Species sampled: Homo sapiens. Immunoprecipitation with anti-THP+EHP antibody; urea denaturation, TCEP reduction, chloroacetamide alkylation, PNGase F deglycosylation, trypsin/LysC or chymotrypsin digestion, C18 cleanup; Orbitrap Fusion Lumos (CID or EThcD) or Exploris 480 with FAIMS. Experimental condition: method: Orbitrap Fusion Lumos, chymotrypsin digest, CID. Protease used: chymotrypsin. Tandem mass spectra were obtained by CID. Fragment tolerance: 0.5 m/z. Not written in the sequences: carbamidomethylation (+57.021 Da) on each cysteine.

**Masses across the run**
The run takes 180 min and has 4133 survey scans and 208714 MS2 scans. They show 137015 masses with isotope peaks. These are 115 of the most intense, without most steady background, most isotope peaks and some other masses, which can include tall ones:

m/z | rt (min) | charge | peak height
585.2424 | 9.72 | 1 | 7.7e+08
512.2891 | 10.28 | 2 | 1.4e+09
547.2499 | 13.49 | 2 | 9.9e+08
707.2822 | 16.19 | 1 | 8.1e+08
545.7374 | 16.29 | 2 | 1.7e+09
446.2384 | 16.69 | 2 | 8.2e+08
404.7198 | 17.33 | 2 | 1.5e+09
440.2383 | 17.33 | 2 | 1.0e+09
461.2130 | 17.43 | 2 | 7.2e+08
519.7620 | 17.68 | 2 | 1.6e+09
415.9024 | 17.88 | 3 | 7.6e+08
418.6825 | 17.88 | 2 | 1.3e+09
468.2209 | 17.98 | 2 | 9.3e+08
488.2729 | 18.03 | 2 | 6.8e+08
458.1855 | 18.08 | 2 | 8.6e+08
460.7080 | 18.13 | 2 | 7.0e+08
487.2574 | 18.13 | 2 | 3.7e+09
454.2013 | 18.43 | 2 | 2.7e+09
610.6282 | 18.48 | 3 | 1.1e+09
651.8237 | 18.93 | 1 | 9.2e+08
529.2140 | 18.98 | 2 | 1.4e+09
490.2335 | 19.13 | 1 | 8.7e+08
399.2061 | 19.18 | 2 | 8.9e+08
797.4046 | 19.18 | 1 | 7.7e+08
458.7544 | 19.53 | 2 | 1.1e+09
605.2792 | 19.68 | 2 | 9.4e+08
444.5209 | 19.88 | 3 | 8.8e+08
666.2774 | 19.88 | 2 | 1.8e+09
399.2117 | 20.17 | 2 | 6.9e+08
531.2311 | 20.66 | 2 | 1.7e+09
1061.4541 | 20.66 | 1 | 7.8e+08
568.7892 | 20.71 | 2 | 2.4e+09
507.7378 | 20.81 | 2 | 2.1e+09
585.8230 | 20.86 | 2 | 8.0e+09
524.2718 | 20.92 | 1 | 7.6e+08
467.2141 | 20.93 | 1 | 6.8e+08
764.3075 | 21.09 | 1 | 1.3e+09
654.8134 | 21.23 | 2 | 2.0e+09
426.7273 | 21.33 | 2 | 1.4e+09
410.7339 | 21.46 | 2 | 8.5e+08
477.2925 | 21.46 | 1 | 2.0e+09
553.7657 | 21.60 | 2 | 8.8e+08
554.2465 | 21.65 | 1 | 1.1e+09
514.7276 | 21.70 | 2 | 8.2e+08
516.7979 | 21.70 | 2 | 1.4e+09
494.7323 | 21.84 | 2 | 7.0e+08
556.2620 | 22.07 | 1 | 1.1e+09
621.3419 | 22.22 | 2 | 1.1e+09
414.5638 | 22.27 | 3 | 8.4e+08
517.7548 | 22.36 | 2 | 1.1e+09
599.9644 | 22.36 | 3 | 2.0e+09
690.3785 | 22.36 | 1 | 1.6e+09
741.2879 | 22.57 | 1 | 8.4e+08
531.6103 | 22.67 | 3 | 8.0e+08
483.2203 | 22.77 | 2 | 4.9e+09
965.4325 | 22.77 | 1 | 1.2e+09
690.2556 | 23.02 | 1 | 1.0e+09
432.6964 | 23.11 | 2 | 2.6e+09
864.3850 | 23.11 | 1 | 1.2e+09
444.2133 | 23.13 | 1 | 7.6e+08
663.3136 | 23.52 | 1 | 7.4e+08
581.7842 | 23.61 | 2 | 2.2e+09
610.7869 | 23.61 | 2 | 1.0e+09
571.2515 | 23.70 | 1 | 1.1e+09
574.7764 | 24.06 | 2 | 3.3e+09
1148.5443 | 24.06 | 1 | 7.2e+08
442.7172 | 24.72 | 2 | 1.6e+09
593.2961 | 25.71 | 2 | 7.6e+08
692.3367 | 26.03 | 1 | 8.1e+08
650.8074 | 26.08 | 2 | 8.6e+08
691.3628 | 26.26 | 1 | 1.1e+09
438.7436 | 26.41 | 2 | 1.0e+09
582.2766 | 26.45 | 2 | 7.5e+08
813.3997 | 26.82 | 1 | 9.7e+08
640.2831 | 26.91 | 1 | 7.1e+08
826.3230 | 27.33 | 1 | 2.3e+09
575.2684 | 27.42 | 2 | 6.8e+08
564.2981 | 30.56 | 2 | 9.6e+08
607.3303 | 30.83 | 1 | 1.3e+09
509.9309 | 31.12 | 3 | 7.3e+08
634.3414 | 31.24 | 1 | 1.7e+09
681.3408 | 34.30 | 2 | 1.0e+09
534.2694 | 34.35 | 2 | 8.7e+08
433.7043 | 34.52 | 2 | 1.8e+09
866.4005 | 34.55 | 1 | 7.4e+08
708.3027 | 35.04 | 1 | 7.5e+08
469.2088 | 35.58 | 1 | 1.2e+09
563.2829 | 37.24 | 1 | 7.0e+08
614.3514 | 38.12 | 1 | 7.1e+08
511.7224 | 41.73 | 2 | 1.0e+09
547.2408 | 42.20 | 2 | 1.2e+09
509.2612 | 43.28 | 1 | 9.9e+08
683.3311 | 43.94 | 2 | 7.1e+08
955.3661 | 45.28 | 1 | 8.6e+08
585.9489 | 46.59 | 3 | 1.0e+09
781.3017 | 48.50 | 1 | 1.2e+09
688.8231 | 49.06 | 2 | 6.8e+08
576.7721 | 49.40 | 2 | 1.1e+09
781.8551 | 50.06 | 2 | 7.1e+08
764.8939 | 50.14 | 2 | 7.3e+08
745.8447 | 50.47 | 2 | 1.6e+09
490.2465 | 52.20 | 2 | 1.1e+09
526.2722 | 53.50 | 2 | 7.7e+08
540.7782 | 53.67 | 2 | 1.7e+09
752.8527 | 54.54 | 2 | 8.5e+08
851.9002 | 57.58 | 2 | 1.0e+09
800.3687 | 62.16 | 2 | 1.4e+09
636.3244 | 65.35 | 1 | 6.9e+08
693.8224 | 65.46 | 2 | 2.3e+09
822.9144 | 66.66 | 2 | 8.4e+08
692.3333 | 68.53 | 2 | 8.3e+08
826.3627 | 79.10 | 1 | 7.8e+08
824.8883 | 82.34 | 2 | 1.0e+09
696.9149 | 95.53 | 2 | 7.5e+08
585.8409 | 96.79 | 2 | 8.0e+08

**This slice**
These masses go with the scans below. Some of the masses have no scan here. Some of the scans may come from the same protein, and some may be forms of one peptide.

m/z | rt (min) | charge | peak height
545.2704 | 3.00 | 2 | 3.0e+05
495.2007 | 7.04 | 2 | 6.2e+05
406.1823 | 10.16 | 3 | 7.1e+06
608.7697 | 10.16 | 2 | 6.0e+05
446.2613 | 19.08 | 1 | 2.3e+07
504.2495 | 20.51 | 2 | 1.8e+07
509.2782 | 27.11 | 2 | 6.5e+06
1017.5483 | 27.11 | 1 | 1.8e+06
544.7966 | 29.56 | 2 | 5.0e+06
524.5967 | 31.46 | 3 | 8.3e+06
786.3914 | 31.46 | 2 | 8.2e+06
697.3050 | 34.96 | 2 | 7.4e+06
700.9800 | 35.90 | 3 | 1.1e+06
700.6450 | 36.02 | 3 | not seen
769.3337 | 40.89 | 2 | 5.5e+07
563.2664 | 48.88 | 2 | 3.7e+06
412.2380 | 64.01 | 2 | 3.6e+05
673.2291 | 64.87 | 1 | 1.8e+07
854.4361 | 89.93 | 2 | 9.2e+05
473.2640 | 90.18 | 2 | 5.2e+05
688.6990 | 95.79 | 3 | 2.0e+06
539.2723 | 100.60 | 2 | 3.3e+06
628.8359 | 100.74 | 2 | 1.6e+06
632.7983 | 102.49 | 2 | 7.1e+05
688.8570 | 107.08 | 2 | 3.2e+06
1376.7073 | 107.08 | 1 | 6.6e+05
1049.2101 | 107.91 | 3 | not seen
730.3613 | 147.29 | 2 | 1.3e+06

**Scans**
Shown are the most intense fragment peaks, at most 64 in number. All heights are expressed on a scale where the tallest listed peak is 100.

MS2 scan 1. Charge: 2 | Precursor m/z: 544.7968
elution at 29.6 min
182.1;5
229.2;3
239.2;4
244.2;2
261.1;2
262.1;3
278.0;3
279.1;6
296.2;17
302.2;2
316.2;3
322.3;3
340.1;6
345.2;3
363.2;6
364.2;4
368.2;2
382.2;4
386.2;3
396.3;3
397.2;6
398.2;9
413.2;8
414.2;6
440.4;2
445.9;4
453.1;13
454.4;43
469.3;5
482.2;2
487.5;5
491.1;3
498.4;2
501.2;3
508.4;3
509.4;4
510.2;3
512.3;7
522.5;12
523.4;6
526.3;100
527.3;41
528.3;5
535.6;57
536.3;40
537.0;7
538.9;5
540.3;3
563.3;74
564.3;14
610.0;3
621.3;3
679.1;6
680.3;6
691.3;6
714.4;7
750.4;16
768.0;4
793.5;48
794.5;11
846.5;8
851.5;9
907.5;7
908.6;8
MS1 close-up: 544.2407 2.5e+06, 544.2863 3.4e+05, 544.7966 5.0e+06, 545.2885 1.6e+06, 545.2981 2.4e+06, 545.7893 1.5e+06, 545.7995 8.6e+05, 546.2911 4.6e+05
Peptide matches:
1. ARVAQPGINY [95%]
Peaks accounted for: 182.1 (y1), 279.1 (y2-17), 296.2 (y2), 398.2 (b4), 454.4 (b9(2+)), 498.4 (a5), 508.4 (b5-18), 526.3 (b5), 527.3 (b5 M+1), 535.6 (p-18(2+)), 563.3 (y5), 564.3 (y5 M+1), 680.3 (b7), 691.3 (y6), 793.5 (b8), 794.5 (b8 M+1), 907.5 (b9)

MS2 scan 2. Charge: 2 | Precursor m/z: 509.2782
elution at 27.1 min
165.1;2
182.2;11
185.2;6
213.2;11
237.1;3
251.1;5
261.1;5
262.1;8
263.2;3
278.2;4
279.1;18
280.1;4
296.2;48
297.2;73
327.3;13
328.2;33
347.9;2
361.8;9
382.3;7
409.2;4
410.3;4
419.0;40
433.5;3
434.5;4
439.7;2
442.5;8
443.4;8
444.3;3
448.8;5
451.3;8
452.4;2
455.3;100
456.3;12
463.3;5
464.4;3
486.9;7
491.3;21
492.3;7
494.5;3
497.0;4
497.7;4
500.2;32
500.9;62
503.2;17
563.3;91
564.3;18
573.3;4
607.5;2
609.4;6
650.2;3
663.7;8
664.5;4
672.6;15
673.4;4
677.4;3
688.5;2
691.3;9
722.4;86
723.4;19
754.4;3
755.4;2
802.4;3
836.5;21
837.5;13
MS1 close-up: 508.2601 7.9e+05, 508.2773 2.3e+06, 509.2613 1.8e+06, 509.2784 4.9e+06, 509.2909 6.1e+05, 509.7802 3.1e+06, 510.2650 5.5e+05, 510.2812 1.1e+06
Compared with scan 1, this peptide measures about 71.04 Da lighter. Recurring here: scan 1's y1, y2, y5 and y6. Shifted by that mass: scan 1's b4 to 327.3 (b3 here), b5 to 455.3 (b4 here), b7 to 609.4 (b6 here), b8 to 722.4 (b7 here), b9 to 836.5 (b8 here).
Peptide matches:
1. RVAQPGINY [99%]
Peaks accounted for: 182.2 (y1), 278.2 (y2-18), 279.1 (y2-17), 296.2 (y2), 327.3 (b3), 361.8 (b7(2+)), 409.2 (y3), 419.0 (b8(2+)), 455.3 (b4), 456.3 (b4 M+1), 500.2 (p-18(2+)), 563.3 (y5), 564.3 (y5 M+1), 609.4 (b6), 691.3 (y6), 722.4 (b7), 723.4 (b7 M+1), 836.5 (b8), 837.5 (b8 M+1)

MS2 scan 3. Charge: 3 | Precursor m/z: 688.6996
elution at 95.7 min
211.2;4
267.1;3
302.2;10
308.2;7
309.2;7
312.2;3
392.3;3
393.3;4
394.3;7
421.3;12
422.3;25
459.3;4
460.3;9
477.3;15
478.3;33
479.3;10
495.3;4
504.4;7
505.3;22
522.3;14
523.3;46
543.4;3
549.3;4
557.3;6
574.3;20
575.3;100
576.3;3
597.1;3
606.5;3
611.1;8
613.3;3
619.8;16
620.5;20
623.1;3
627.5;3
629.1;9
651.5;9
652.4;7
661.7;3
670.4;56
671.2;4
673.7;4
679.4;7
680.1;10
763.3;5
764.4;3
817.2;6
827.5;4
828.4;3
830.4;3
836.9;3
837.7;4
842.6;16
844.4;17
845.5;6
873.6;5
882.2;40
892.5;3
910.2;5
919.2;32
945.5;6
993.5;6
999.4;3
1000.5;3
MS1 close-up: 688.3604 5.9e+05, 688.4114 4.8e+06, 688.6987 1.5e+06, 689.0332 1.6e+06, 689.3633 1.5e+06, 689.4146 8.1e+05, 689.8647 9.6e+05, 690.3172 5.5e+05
Peptide matches:
1. NIYEKDDKLTPKIGFPW [90%]
Peaks accounted for: 302.2 (y2), 651.5 (y11(2+)), 763.3 (b6), 764.4 (b6 M+1), 837.7 (y14(2+)), 844.4 (y7), 845.5 (y7 M+1), 882.2 (b15(2+)), 919.2 (y15(2+)), 945.5 (y8)

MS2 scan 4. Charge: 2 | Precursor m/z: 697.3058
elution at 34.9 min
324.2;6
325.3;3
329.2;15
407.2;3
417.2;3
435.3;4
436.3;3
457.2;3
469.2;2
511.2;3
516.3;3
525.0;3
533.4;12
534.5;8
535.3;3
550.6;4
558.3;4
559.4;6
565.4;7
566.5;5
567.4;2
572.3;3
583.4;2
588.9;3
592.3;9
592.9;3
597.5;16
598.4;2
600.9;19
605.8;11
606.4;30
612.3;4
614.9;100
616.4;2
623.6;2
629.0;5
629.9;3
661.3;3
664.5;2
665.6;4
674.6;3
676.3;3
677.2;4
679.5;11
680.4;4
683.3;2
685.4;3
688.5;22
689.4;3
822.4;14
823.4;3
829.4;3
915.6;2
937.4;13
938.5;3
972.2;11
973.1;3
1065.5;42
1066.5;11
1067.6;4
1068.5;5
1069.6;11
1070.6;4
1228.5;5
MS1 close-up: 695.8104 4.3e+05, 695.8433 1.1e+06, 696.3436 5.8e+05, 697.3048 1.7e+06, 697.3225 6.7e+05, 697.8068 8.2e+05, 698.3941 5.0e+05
Peptide matches:
1. LHGQEEQDQYF [99%]
Peaks accounted for: 329.2 (y2), 436.3 (b4), 457.2 (y3), 533.4 (b9(2+)), 565.4 (b5), 572.3 (y4), 605.8 (b10-18(2+)), 614.9 (b10(2+)), 676.3 (b6-18), 683.3 (y5-17), 688.5 (p-18(2+)), 822.4 (b7), 823.4 (b7 M+1), 829.4 (y6), 937.4 (b8), 938.5 (b8 M+1), 1065.5 (b9), 1066.5 (b9 M+1), 1068.5 (y8-18), 1228.5 (b10)

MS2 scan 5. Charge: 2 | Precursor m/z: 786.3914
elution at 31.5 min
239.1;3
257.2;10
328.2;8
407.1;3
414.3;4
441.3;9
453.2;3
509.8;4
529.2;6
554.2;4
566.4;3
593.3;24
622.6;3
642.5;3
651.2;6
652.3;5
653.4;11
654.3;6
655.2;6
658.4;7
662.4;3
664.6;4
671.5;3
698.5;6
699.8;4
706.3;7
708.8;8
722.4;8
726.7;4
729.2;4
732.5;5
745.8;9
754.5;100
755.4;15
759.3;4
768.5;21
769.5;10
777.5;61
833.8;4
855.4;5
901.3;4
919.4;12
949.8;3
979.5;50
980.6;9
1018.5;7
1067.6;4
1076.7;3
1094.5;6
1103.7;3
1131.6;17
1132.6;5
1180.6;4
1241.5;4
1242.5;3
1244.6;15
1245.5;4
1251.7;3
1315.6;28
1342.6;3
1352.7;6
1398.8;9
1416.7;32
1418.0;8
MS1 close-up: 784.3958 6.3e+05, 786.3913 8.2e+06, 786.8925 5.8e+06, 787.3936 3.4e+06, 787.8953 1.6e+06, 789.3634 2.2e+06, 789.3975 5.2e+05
Peptide matches:
1. KTTM[+15.9949]DPNDVILATH [99%]
Peaks accounted for: 239.1 (y2-18), 257.2 (y2), 328.2 (y3), 441.3 (y4), 554.2 (y5), 593.3 (b5), 653.4 (y6), 654.3 (y6 M+1), 662.4 (a6), 708.8 (b13(2+)), 722.4 (y13(2+)), 768.5 (y7), 769.5 (y7 M+1), 777.5 (p-18(2+)), 919.4 (b8), 979.5 (y9), 980.6 (y9 M+1), 1018.5 (b9), 1094.5 (y10), 1131.6 (b10), 1132.6 (b10 M+1), 1244.6 (b11), 1245.5 (b11 M+1), 1315.6 (b12), 1342.6 (y12), 1398.8 (b13-18), 1416.7 (b13)

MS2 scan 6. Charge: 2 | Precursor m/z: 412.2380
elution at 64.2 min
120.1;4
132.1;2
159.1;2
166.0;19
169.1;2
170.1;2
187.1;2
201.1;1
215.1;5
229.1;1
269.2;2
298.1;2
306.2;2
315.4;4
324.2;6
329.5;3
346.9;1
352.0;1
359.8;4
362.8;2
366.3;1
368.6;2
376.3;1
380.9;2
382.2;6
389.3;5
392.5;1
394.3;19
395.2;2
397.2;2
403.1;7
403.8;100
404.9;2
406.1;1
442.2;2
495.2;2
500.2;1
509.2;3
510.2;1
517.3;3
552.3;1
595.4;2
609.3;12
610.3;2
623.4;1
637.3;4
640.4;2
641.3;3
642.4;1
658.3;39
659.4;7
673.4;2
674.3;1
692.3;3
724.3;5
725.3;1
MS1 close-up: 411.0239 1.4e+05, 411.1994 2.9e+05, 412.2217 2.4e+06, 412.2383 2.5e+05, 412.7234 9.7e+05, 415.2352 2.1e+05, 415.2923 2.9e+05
Peptide matches:
1. VDNLLHL [99%]
Peaks accounted for: 215.1 (b2), 269.2 (y2), 382.2 (y3), 495.2 (y4), 609.3 (y5), 610.3 (y5 M+1), 692.3 (b6), 724.3 (y6), 725.3 (y6 M+1)

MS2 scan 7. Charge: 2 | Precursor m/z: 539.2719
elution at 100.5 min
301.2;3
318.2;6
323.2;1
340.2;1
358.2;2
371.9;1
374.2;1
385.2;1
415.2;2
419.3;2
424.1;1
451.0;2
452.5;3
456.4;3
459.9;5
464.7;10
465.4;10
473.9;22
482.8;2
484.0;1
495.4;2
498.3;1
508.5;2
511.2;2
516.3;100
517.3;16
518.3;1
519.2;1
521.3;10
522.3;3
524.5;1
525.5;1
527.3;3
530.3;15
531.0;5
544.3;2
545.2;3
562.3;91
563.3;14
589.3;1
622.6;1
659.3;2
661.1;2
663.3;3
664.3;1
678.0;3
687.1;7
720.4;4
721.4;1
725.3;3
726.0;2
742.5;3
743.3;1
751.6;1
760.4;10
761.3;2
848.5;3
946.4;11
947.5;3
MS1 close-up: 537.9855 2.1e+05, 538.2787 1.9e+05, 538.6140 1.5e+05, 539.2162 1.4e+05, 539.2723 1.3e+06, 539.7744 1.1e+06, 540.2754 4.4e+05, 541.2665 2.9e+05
Peptide matches:
1. DNKGFPTWL [99%]
Peaks accounted for: 301.2 (y2-17), 318.2 (y2), 358.2 (b3), 415.2 (b4), 419.3 (y3), 464.7 (b8-18(2+)), 473.9 (b8(2+)), 516.3 (y4), 517.3 (y4 M+1), 530.3 (p-18(2+)), 545.2 (b5-17), 562.3 (b5), 563.3 (b5 M+1), 663.3 (y5), 664.3 (y5 M+1), 720.4 (y6), 721.4 (y6 M+1), 742.5 (b7-18), 760.4 (b7), 761.3 (b7 M+1), 848.5 (y7), 946.4 (b8), 947.5 (b8 M+1)

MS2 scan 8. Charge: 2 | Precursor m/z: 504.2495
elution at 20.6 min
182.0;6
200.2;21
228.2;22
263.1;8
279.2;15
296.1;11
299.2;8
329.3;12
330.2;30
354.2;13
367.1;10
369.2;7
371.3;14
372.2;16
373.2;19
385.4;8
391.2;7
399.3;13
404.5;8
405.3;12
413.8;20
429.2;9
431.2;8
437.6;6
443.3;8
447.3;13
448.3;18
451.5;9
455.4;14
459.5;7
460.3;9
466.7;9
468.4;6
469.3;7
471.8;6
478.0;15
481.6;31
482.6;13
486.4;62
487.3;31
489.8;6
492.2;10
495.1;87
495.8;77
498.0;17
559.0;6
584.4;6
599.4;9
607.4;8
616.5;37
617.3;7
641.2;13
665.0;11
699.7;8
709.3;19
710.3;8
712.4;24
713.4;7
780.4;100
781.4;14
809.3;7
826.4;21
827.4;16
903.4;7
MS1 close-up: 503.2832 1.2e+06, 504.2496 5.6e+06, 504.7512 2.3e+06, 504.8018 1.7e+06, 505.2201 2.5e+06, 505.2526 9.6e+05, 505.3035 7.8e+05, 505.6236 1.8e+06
Peptide matches:
1. NLAREGANY [99%]
Peaks accounted for: 182.0 (y1), 200.2 (a2), 228.2 (b2), 279.2 (y2-17), 296.1 (y2), 299.2 (b3), 367.1 (y3), 447.3 (y8(2+)), 455.4 (b4), 495.1 (p-18(2+)), 584.4 (b5), 641.2 (b6), 709.3 (y6), 710.3 (y6 M+1), 712.4 (b7), 713.4 (b7 M+1), 780.4 (y7), 781.4 (y7 M+1), 809.3 (b8-17), 826.4 (b8)

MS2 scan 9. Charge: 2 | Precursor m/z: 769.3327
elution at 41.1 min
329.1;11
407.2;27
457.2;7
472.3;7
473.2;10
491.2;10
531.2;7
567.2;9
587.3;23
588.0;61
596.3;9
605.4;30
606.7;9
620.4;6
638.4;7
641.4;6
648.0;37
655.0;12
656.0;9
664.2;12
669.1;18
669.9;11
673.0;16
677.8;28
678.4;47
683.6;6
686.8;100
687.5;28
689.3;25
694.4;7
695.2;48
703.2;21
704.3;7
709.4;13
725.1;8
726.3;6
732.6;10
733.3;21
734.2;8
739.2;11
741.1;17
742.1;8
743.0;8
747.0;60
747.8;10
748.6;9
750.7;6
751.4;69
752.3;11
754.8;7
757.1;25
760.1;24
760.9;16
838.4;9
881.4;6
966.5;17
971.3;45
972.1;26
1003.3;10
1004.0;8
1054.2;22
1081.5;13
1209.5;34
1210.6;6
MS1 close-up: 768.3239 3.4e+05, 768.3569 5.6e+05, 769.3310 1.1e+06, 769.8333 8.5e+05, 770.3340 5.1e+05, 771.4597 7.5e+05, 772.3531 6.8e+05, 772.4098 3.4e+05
Relative to scan 4, the neutral mass is about 144.05 Da heavier. The peaks in common include that scan's y2 and y3. Shifted by that mass, divided by the ion's charge: scan 4's b5 to 709.4 (b7 here), b7 to 966.5 (b9 here), b8 to 1081.5 (b10 here), b9 to 1209.5 (b11 here), b9(2+) to 605.4 (b11(2+) here).
Peptide matches:
1. SGLHGQEEQDQYF [90%]
Peaks accounted for: 329.1 (y2), 457.2 (y3), 605.4 (b11(2+)), 686.8 (b12(2+)), 709.4 (b7), 760.1 (p-18(2+)), 838.4 (b8), 966.5 (b9), 1081.5 (b10), 1209.5 (b11), 1210.6 (b11 M+1)

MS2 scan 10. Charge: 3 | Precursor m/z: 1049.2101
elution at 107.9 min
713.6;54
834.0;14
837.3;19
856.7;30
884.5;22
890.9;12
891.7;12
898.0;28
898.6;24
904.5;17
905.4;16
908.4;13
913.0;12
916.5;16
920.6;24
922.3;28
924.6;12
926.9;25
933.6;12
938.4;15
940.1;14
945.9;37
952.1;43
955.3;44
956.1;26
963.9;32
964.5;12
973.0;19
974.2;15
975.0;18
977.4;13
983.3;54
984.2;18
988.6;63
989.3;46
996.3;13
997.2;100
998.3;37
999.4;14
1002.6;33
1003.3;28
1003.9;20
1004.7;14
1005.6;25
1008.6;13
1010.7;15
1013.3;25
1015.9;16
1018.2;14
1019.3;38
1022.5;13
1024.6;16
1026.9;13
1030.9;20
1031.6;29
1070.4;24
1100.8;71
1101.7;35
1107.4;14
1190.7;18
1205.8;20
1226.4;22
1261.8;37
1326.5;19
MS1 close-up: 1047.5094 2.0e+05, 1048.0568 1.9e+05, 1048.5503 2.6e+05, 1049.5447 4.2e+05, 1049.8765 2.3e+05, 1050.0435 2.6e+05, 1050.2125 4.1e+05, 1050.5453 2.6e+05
Peptide matches:
1. RAKEELERQAVDQIKSQEQLAAELAEY [90%]
Peaks accounted for: 713.6 (b12(2+)), 834.0 (b14(2+)), 898.0 (b15(2+)), 945.9 (b25(3+)), 1005.6 (b17(2+)), 1070.4 (b18(2+)), 1190.7 (b20(2+)), 1226.4 (b21(2+)), 1261.8 (b22(2+)), 1326.5 (b23(2+))

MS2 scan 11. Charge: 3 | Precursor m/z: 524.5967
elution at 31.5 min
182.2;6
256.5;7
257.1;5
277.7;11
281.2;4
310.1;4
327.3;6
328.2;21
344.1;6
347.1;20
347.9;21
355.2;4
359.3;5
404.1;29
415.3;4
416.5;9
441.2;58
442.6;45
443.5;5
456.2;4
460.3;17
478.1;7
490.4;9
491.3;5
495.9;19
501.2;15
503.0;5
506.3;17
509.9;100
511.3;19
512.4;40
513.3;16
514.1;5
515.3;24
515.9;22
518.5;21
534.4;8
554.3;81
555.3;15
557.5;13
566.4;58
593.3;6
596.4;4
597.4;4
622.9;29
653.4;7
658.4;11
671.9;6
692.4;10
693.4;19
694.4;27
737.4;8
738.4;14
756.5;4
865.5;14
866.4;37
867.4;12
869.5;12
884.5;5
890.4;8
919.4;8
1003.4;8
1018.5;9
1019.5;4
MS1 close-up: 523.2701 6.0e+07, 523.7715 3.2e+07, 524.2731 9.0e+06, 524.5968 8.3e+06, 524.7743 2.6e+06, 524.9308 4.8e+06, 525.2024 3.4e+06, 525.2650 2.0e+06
The same neutral mass as scan 5, at another charge and at about the same time. Recurring here: that scan's b5, b8, b9, y2, y3, y4, y5 and y6.
Peptide matches:
1. KTTM[+15.9949]DPNDVILATH [99%]
Peaks accounted for: 257.1 (y2), 277.7 (y5(2+)), 310.1 (y3-18), 327.3 (y6(2+)), 328.2 (y3), 441.2 (y4), 460.3 (b8(2+) or b4-18), 478.1 (b4), 490.4 (y9(2+)), 509.9 (b9(2+)), 554.3 (y5), 555.3 (y5 M+1), 557.5 (b10-18(2+)), 566.4 (b10(2+)), 593.3 (b5), 622.9 (b11(2+)), 653.4 (y6), 658.4 (b12(2+)), 671.9 (y12(2+)), 865.5 (y8-17), 919.4 (b8), 1018.5 (b9), 1019.5 (b9 M+1)

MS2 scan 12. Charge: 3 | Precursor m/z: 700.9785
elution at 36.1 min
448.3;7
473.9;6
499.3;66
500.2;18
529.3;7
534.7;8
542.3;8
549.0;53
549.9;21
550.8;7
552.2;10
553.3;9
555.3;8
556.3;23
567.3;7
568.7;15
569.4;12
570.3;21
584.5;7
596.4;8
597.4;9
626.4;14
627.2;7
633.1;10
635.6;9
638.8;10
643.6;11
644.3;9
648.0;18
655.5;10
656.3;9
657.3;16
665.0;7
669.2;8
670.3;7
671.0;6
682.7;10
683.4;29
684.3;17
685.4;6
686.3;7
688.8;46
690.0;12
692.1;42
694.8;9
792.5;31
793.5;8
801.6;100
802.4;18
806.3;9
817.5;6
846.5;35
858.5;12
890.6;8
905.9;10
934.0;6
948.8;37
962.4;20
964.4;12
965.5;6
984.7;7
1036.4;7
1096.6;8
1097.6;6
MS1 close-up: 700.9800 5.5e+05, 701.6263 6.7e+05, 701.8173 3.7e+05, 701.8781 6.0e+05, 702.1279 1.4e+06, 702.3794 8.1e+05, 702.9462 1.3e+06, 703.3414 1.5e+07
Peptide matches:
1. ARGVDPPPCDAGTDQDSRW selected as M+1 [95%]
Peaks accounted for: 448.3 (y3), 499.3 (b5), 500.2 (b5 M+1), 568.7 (b11(2+)), 596.4 (b6), 597.4 (b12(2+)), 648.0 (b13(2+)), 694.8 (p-18(3+)), 792.5 (y14-18(2+)), 801.6 (y14(2+)), 806.3 (y6), 948.8 (b18(2+)), 964.4 (y8), 965.5 (y8 M+1)

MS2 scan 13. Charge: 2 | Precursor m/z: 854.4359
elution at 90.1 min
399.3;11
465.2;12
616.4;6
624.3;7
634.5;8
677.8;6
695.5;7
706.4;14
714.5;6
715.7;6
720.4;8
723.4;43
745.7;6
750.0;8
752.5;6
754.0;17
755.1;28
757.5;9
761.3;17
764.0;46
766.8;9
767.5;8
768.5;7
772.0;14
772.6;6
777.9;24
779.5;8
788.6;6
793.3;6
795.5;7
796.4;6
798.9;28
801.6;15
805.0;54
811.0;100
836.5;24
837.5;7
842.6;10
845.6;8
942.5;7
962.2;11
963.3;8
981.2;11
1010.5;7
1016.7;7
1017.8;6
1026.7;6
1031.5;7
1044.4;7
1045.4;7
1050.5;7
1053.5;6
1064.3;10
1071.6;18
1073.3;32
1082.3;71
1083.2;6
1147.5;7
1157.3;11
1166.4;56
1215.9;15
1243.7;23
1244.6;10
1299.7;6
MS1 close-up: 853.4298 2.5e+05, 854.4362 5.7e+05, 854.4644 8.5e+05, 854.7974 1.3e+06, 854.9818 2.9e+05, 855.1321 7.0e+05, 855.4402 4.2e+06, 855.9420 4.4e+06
Peptide matches:
1. TAPPPPPPPVYEPVSY [90%]
Peaks accounted for: 465.2 (y4), 757.5 (y6), 845.6 (p-18(2+)), 1050.5 (y9), 1147.5 (y10), 1243.7 (b12)

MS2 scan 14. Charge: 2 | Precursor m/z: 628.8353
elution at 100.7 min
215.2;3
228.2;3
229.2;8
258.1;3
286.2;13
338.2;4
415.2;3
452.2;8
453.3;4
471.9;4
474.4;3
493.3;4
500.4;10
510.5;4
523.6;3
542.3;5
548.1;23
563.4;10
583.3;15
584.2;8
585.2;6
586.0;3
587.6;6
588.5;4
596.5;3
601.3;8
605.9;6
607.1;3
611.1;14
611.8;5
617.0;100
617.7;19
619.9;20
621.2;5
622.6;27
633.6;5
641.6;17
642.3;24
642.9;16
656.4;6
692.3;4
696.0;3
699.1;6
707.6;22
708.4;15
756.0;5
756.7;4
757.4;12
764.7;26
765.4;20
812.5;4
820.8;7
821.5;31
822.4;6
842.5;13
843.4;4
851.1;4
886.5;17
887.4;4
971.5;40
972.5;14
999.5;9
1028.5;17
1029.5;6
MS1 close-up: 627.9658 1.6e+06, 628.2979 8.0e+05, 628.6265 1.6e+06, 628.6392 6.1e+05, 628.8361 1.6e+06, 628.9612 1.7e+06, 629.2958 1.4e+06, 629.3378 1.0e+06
Peptide matches:
1. SGLLERWEGPL [99%]
Peaks accounted for: 229.2 (y2), 258.1 (b3), 286.2 (y3), 415.2 (y4), 500.4 (y8(2+) or b5), 563.4 (b10(2+)), 583.3 (y5-18), 601.3 (y5), 619.9 (p-18(2+)), 656.4 (b6), 757.4 (y6), 842.5 (b7), 843.4 (b7 M+1), 886.5 (y7), 887.4 (y7 M+1), 971.5 (b8), 972.5 (b8 M+1), 999.5 (y8), 1028.5 (b9), 1029.5 (b9 M+1)

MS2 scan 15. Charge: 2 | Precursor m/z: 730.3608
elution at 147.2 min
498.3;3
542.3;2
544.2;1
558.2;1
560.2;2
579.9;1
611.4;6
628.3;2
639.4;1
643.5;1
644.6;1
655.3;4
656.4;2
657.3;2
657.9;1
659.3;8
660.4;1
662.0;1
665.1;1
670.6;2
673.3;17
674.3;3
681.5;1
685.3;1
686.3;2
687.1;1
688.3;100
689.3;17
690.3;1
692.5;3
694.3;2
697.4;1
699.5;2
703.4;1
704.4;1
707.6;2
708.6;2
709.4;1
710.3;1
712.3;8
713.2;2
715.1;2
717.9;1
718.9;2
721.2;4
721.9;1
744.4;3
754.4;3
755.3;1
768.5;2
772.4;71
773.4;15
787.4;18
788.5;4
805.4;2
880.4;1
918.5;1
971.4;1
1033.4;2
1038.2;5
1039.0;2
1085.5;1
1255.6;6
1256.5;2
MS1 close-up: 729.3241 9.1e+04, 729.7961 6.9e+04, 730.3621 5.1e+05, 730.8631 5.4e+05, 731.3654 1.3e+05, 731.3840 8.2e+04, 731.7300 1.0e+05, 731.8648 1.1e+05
Peptide matches:
1. VIDVDMVPSEGLW [99%]
Peaks accounted for: 655.3 (b6-18), 656.4 (b6-18 M+1), 673.3 (b6), 674.3 (b6 M+1), 688.3 (y6), 689.3 (y6 M+1), 744.4 (a7), 754.4 (b7-18), 755.3 (b7-18 M+1), 772.4 (b7), 773.4 (b7 M+1), 787.4 (y7), 788.5 (y7 M+1), 1255.6 (b12), 1256.5 (b12 M+1)

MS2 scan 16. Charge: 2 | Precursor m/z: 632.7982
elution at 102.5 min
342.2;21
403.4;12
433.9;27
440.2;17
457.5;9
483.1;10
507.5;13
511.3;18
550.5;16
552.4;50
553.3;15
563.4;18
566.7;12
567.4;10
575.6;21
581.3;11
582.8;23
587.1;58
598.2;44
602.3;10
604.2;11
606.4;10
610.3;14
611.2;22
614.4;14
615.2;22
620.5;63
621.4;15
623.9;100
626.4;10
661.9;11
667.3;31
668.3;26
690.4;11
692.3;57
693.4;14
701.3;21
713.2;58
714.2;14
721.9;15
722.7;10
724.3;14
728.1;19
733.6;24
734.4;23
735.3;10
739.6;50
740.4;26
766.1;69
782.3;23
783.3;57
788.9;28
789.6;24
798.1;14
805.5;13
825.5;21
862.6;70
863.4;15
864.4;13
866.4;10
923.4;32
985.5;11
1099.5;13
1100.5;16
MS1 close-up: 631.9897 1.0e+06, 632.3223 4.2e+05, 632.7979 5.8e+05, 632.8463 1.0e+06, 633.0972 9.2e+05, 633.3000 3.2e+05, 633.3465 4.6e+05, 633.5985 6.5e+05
Peptide matches:
1. IIDPIDGTCNF [99%]
Peaks accounted for: 342.2 (b3), 440.2 (y3), 552.4 (b5), 553.3 (b5 M+1), 598.2 (y5), 623.9 (p-18(2+)), 667.3 (b6), 713.2 (y6), 714.2 (y6 M+1), 724.3 (b7), 825.5 (b8), 923.4 (y8), 985.5 (b9), 1099.5 (b10)

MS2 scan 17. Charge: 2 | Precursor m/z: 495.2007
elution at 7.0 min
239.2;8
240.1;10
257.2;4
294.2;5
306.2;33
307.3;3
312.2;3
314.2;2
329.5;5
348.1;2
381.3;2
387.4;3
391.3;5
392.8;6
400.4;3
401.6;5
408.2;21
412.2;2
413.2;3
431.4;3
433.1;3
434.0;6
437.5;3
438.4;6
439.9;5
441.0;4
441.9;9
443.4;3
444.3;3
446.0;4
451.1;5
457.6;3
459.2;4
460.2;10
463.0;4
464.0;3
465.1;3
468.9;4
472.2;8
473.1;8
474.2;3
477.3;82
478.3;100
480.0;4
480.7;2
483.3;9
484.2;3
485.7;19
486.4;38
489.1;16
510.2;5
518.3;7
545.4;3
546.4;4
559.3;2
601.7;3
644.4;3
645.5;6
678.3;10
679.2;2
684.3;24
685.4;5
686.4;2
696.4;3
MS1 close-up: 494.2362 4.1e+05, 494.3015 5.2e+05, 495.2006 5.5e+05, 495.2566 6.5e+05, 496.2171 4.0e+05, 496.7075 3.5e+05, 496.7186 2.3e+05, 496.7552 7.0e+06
Peptide matches:
1. SSHCPDMR [80%]
2. QQCTCHVG [5%]
Peaks accounted for under the best match: 294.2 (b3-18), 306.2 (y2), 312.2 (b3), 408.2 (y6(2+) or b7(2+)), 472.2 (b4), 486.4 (p-18(2+)), 518.3 (y4), 678.3 (y5), 679.2 (y5 M+1), 684.3 (b6), 685.4 (b6 M+1)

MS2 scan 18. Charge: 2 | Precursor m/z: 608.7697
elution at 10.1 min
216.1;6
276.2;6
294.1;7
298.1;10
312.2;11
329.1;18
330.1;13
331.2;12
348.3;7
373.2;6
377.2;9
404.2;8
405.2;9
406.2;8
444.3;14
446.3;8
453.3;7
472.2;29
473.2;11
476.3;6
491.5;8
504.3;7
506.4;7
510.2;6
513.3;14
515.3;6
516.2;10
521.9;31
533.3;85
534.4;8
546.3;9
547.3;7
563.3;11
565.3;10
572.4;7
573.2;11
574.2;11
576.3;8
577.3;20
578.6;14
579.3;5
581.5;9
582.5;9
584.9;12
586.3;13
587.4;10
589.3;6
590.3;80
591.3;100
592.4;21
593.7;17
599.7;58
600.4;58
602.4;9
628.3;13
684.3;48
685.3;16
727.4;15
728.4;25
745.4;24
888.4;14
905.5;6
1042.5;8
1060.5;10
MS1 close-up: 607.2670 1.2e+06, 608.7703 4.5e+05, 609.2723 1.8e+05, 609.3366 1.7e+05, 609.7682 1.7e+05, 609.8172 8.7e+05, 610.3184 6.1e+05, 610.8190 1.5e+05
Peptide matches:
1. SSHCPDMRAR [99%]
Peaks accounted for: 294.1 (b3-18), 312.2 (b3), 373.2 (y6(2+)), 444.3 (a4 or y7-18(2+)), 453.3 (y7(2+)), 472.2 (b4), 473.2 (b4 M+1), 515.3 (y4-18), 516.2 (y4-17), 521.9 (y8(2+) or b9(2+)), 533.3 (y4), 534.4 (y4 M+1), 565.3 (y9(2+)), 599.7 (p-18(2+)), 684.3 (b6), 685.3 (b6 M+1), 727.4 (y6-18), 728.4 (y6-17), 745.4 (y6), 888.4 (y7-17), 905.5 (y7)

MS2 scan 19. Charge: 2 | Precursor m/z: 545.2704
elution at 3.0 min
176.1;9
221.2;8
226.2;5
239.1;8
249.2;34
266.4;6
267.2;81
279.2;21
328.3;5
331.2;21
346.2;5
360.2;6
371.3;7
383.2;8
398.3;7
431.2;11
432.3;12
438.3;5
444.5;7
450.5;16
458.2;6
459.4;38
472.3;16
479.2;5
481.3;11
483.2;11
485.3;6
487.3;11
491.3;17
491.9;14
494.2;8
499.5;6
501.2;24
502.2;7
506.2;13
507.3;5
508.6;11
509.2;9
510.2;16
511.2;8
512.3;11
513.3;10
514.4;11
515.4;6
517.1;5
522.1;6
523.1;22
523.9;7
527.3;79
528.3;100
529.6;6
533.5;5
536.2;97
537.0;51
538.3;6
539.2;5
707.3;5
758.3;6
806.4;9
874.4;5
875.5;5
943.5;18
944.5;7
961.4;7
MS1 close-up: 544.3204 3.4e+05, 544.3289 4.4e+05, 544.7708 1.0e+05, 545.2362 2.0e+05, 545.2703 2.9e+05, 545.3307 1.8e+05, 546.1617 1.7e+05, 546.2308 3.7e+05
Peptide matches:
1. GDYNKEVHK [99%]
Peaks accounted for: 266.4 (y2-18), 267.2 (y2-17), 383.2 (y3), 432.3 (b4-18), 450.5 (y7-18(2+) or b4), 459.4 (y7(2+)), 472.3 (b8(2+)), 494.2 (y4-18), 512.3 (y4), 536.2 (p-18(2+)), 707.3 (b6), 806.4 (b7), 943.5 (b8), 944.5 (b8 M+1)

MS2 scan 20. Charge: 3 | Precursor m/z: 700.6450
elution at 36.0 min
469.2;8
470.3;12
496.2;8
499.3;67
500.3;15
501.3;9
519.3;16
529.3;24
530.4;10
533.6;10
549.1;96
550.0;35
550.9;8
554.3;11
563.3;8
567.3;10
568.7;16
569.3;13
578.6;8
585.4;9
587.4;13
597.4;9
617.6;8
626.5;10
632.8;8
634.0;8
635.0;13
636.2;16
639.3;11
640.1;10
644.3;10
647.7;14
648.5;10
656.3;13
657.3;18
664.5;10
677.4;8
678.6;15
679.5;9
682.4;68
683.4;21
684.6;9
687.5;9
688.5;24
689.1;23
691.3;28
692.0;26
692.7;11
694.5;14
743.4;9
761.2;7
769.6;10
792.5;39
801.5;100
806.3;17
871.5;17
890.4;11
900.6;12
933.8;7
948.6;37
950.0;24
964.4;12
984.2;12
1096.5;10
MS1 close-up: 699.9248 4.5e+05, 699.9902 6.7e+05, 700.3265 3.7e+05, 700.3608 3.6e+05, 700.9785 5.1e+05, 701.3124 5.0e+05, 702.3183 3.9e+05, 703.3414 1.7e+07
Peptide matches:
1. ARGVDPPPCDAGTDQDSRW [99%]
Peaks accounted for: 499.3 (b5), 500.3 (b5 M+1), 533.6 (b10(2+)), 563.3 (y4), 597.4 (b12(2+)), 691.3 (y5), 769.6 (b15(2+)), 792.5 (y14-18(2+)), 801.5 (y14(2+)), 806.3 (y6), 890.4 (y7-17), 948.6 (b18(2+)), 964.4 (y8)

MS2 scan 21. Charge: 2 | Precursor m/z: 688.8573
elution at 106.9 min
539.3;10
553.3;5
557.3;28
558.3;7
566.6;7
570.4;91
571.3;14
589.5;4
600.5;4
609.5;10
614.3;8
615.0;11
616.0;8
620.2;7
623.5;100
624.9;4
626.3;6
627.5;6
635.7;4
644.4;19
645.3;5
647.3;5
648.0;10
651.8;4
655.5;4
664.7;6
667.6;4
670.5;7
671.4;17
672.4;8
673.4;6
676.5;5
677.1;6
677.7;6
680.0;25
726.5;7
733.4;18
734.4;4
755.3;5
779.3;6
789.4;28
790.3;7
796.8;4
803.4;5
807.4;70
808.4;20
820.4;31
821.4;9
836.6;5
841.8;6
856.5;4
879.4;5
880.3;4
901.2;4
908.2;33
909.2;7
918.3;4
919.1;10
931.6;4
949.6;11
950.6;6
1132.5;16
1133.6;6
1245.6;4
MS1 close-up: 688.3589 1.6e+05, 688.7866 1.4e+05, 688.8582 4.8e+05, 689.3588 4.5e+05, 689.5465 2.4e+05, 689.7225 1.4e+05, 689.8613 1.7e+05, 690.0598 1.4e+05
Peptide matches:
1. ALGTN[+0.9840]VSYPNNLL [90%]
Peaks accounted for: 539.3 (b6-18), 553.3 (y5-17), 557.3 (b6), 558.3 (b6 M+1), 570.4 (y5), 571.3 (y5 M+1), 626.3 (b7-18), 644.4 (b7), 645.3 (b7 M+1), 680.0 (p-18(2+)), 733.4 (y6), 734.4 (y6 M+1), 789.4 (b8-18), 803.4 (y7-17), 807.4 (b8), 808.4 (b8 M+1), 820.4 (y7), 821.4 (y7 M+1), 1132.5 (b11), 1133.6 (b11 M+1), 1245.6 (b12)

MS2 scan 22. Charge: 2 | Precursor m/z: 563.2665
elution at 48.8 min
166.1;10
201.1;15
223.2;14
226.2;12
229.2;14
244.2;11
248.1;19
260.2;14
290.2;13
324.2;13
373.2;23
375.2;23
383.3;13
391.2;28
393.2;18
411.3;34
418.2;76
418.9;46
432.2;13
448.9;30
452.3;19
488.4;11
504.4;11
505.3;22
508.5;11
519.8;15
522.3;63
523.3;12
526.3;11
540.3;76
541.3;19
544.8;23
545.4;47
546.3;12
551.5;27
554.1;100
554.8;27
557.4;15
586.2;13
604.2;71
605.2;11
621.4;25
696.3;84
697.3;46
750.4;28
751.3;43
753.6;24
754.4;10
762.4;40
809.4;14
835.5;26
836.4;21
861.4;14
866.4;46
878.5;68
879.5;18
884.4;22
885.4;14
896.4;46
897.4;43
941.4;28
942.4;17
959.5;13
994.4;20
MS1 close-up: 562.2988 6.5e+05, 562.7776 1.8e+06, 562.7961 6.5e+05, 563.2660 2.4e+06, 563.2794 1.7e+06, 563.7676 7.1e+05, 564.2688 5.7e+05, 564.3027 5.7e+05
Peptide matches:
1. SCQEVFDKL [99%]
Peaks accounted for: 248.1 (b2), 260.2 (y2), 375.2 (y3), 505.3 (b4 or y4-17), 519.8 (y8(2+)), 522.3 (y4), 523.3 (y4 M+1), 554.1 (p-18(2+)), 586.2 (b5-18), 604.2 (b5), 605.2 (b5 M+1), 621.4 (y5), 750.4 (y6), 751.3 (b6), 861.4 (y7-17), 866.4 (b7), 878.5 (y7), 879.5 (y7 M+1), 994.4 (b8)

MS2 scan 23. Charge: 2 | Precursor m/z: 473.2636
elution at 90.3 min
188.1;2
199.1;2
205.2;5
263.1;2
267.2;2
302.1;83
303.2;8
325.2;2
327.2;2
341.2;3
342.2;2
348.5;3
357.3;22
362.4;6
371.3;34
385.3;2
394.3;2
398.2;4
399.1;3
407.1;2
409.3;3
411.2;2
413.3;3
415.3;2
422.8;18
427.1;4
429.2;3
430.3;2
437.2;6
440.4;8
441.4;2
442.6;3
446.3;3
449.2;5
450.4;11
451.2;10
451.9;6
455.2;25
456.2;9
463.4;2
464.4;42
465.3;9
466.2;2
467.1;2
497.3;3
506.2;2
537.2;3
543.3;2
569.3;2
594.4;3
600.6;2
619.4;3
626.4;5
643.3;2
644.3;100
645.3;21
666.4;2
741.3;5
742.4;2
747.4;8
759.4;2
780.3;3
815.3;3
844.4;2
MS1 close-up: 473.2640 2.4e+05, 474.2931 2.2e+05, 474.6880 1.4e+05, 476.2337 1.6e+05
Peptide matches:
1. TPKIGFPW [99%]
Peaks accounted for: 199.1 (b2), 205.2 (y1), 302.1 (y2), 327.2 (b3), 371.3 (b7(2+)), 422.8 (y7(2+)), 440.4 (b4), 441.4 (b4 M+1), 449.2 (y3), 464.4 (p-18(2+)), 497.3 (b5), 619.4 (y5), 626.4 (b6-18), 644.3 (b6), 645.3 (b6 M+1), 741.3 (b7), 742.4 (b7 M+1), 747.4 (y6), 844.4 (y7)

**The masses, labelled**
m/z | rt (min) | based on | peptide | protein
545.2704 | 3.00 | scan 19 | GDYNKEVHK | EZR
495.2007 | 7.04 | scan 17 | SSHCPDMR (uncertain) | B4GAT1, if the peptide is right
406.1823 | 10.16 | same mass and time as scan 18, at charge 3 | SSHCPDMRAR | B4GAT1
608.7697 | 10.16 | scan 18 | SSHCPDMRAR | B4GAT1
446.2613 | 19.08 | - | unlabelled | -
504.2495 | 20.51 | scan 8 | NLAREGANY | B4GAT1
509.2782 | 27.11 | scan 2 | RVAQPGINY | B4GAT1
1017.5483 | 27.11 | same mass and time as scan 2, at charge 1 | RVAQPGINY | B4GAT1
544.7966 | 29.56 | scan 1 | ARVAQPGINY | B4GAT1
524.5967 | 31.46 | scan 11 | KTTM[+15.9949]DPNDVILATH | B4GAT1
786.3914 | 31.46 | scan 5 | KTTM[+15.9949]DPNDVILATH | B4GAT1
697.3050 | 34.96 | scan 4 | LHGQEEQDQYF | B4GAT1
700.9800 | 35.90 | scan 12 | ARGVDPPPCDAGTDQDSRW selected as M+1 | TM7SF3
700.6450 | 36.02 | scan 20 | ARGVDPPPCDAGTDQDSRW | TM7SF3
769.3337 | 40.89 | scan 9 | SGLHGQEEQDQYF | B4GAT1
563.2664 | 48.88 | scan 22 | SCQEVFDKL | B4GAT1
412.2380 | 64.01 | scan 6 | VDNLLHL | B4GAT1
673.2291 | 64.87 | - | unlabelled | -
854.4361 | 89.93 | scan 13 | TAPPPPPPPVYEPVSY | EZR
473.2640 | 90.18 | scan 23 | TPKIGFPW | EZR (or a close relative)
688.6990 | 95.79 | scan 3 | NIYEKDDKLTPKIGFPW | EZR
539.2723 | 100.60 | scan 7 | DNKGFPTWL | EZR
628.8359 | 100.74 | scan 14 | SGLLERWEGPL | B4GAT1
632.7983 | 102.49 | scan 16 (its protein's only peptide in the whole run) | IIDPIDGTCNF | IMPA2 (rests on one peptide)
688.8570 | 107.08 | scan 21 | ALGTN[+0.9840]VSYPNNLL | B4GAT1
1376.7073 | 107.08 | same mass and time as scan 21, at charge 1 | ALGTN[+0.9840]VSYPNNLL | B4GAT1
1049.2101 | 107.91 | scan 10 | RAKEELERQAVDQIKSQEQLAAELAEY | EZR
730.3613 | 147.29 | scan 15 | VIDVDMVPSEGLW | B4GAT1

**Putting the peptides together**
- Scans 1, 2, 4, 5, 6, 8, 9, 11, 14, 15, 18, 21 and 22: 12 peptides of Beta-1,4-glucuronyltransferase 1 (B4GAT1, O43505). These scans cover residues 34-46, 87-100, 103-120, 143-152, 181-212, 214-222 and 225-237 of its 415 residues. Scan 17 may belong here too.
- Scans 3, 7, 10, 13, 19 and 23: 6 peptides of Ezrin (EZR, P15311). These scans cover residues 51-59, 135-143, 226-242, 398-424 and 468-483 of its 586 residues. 1 of the peptides could also come from a close relative.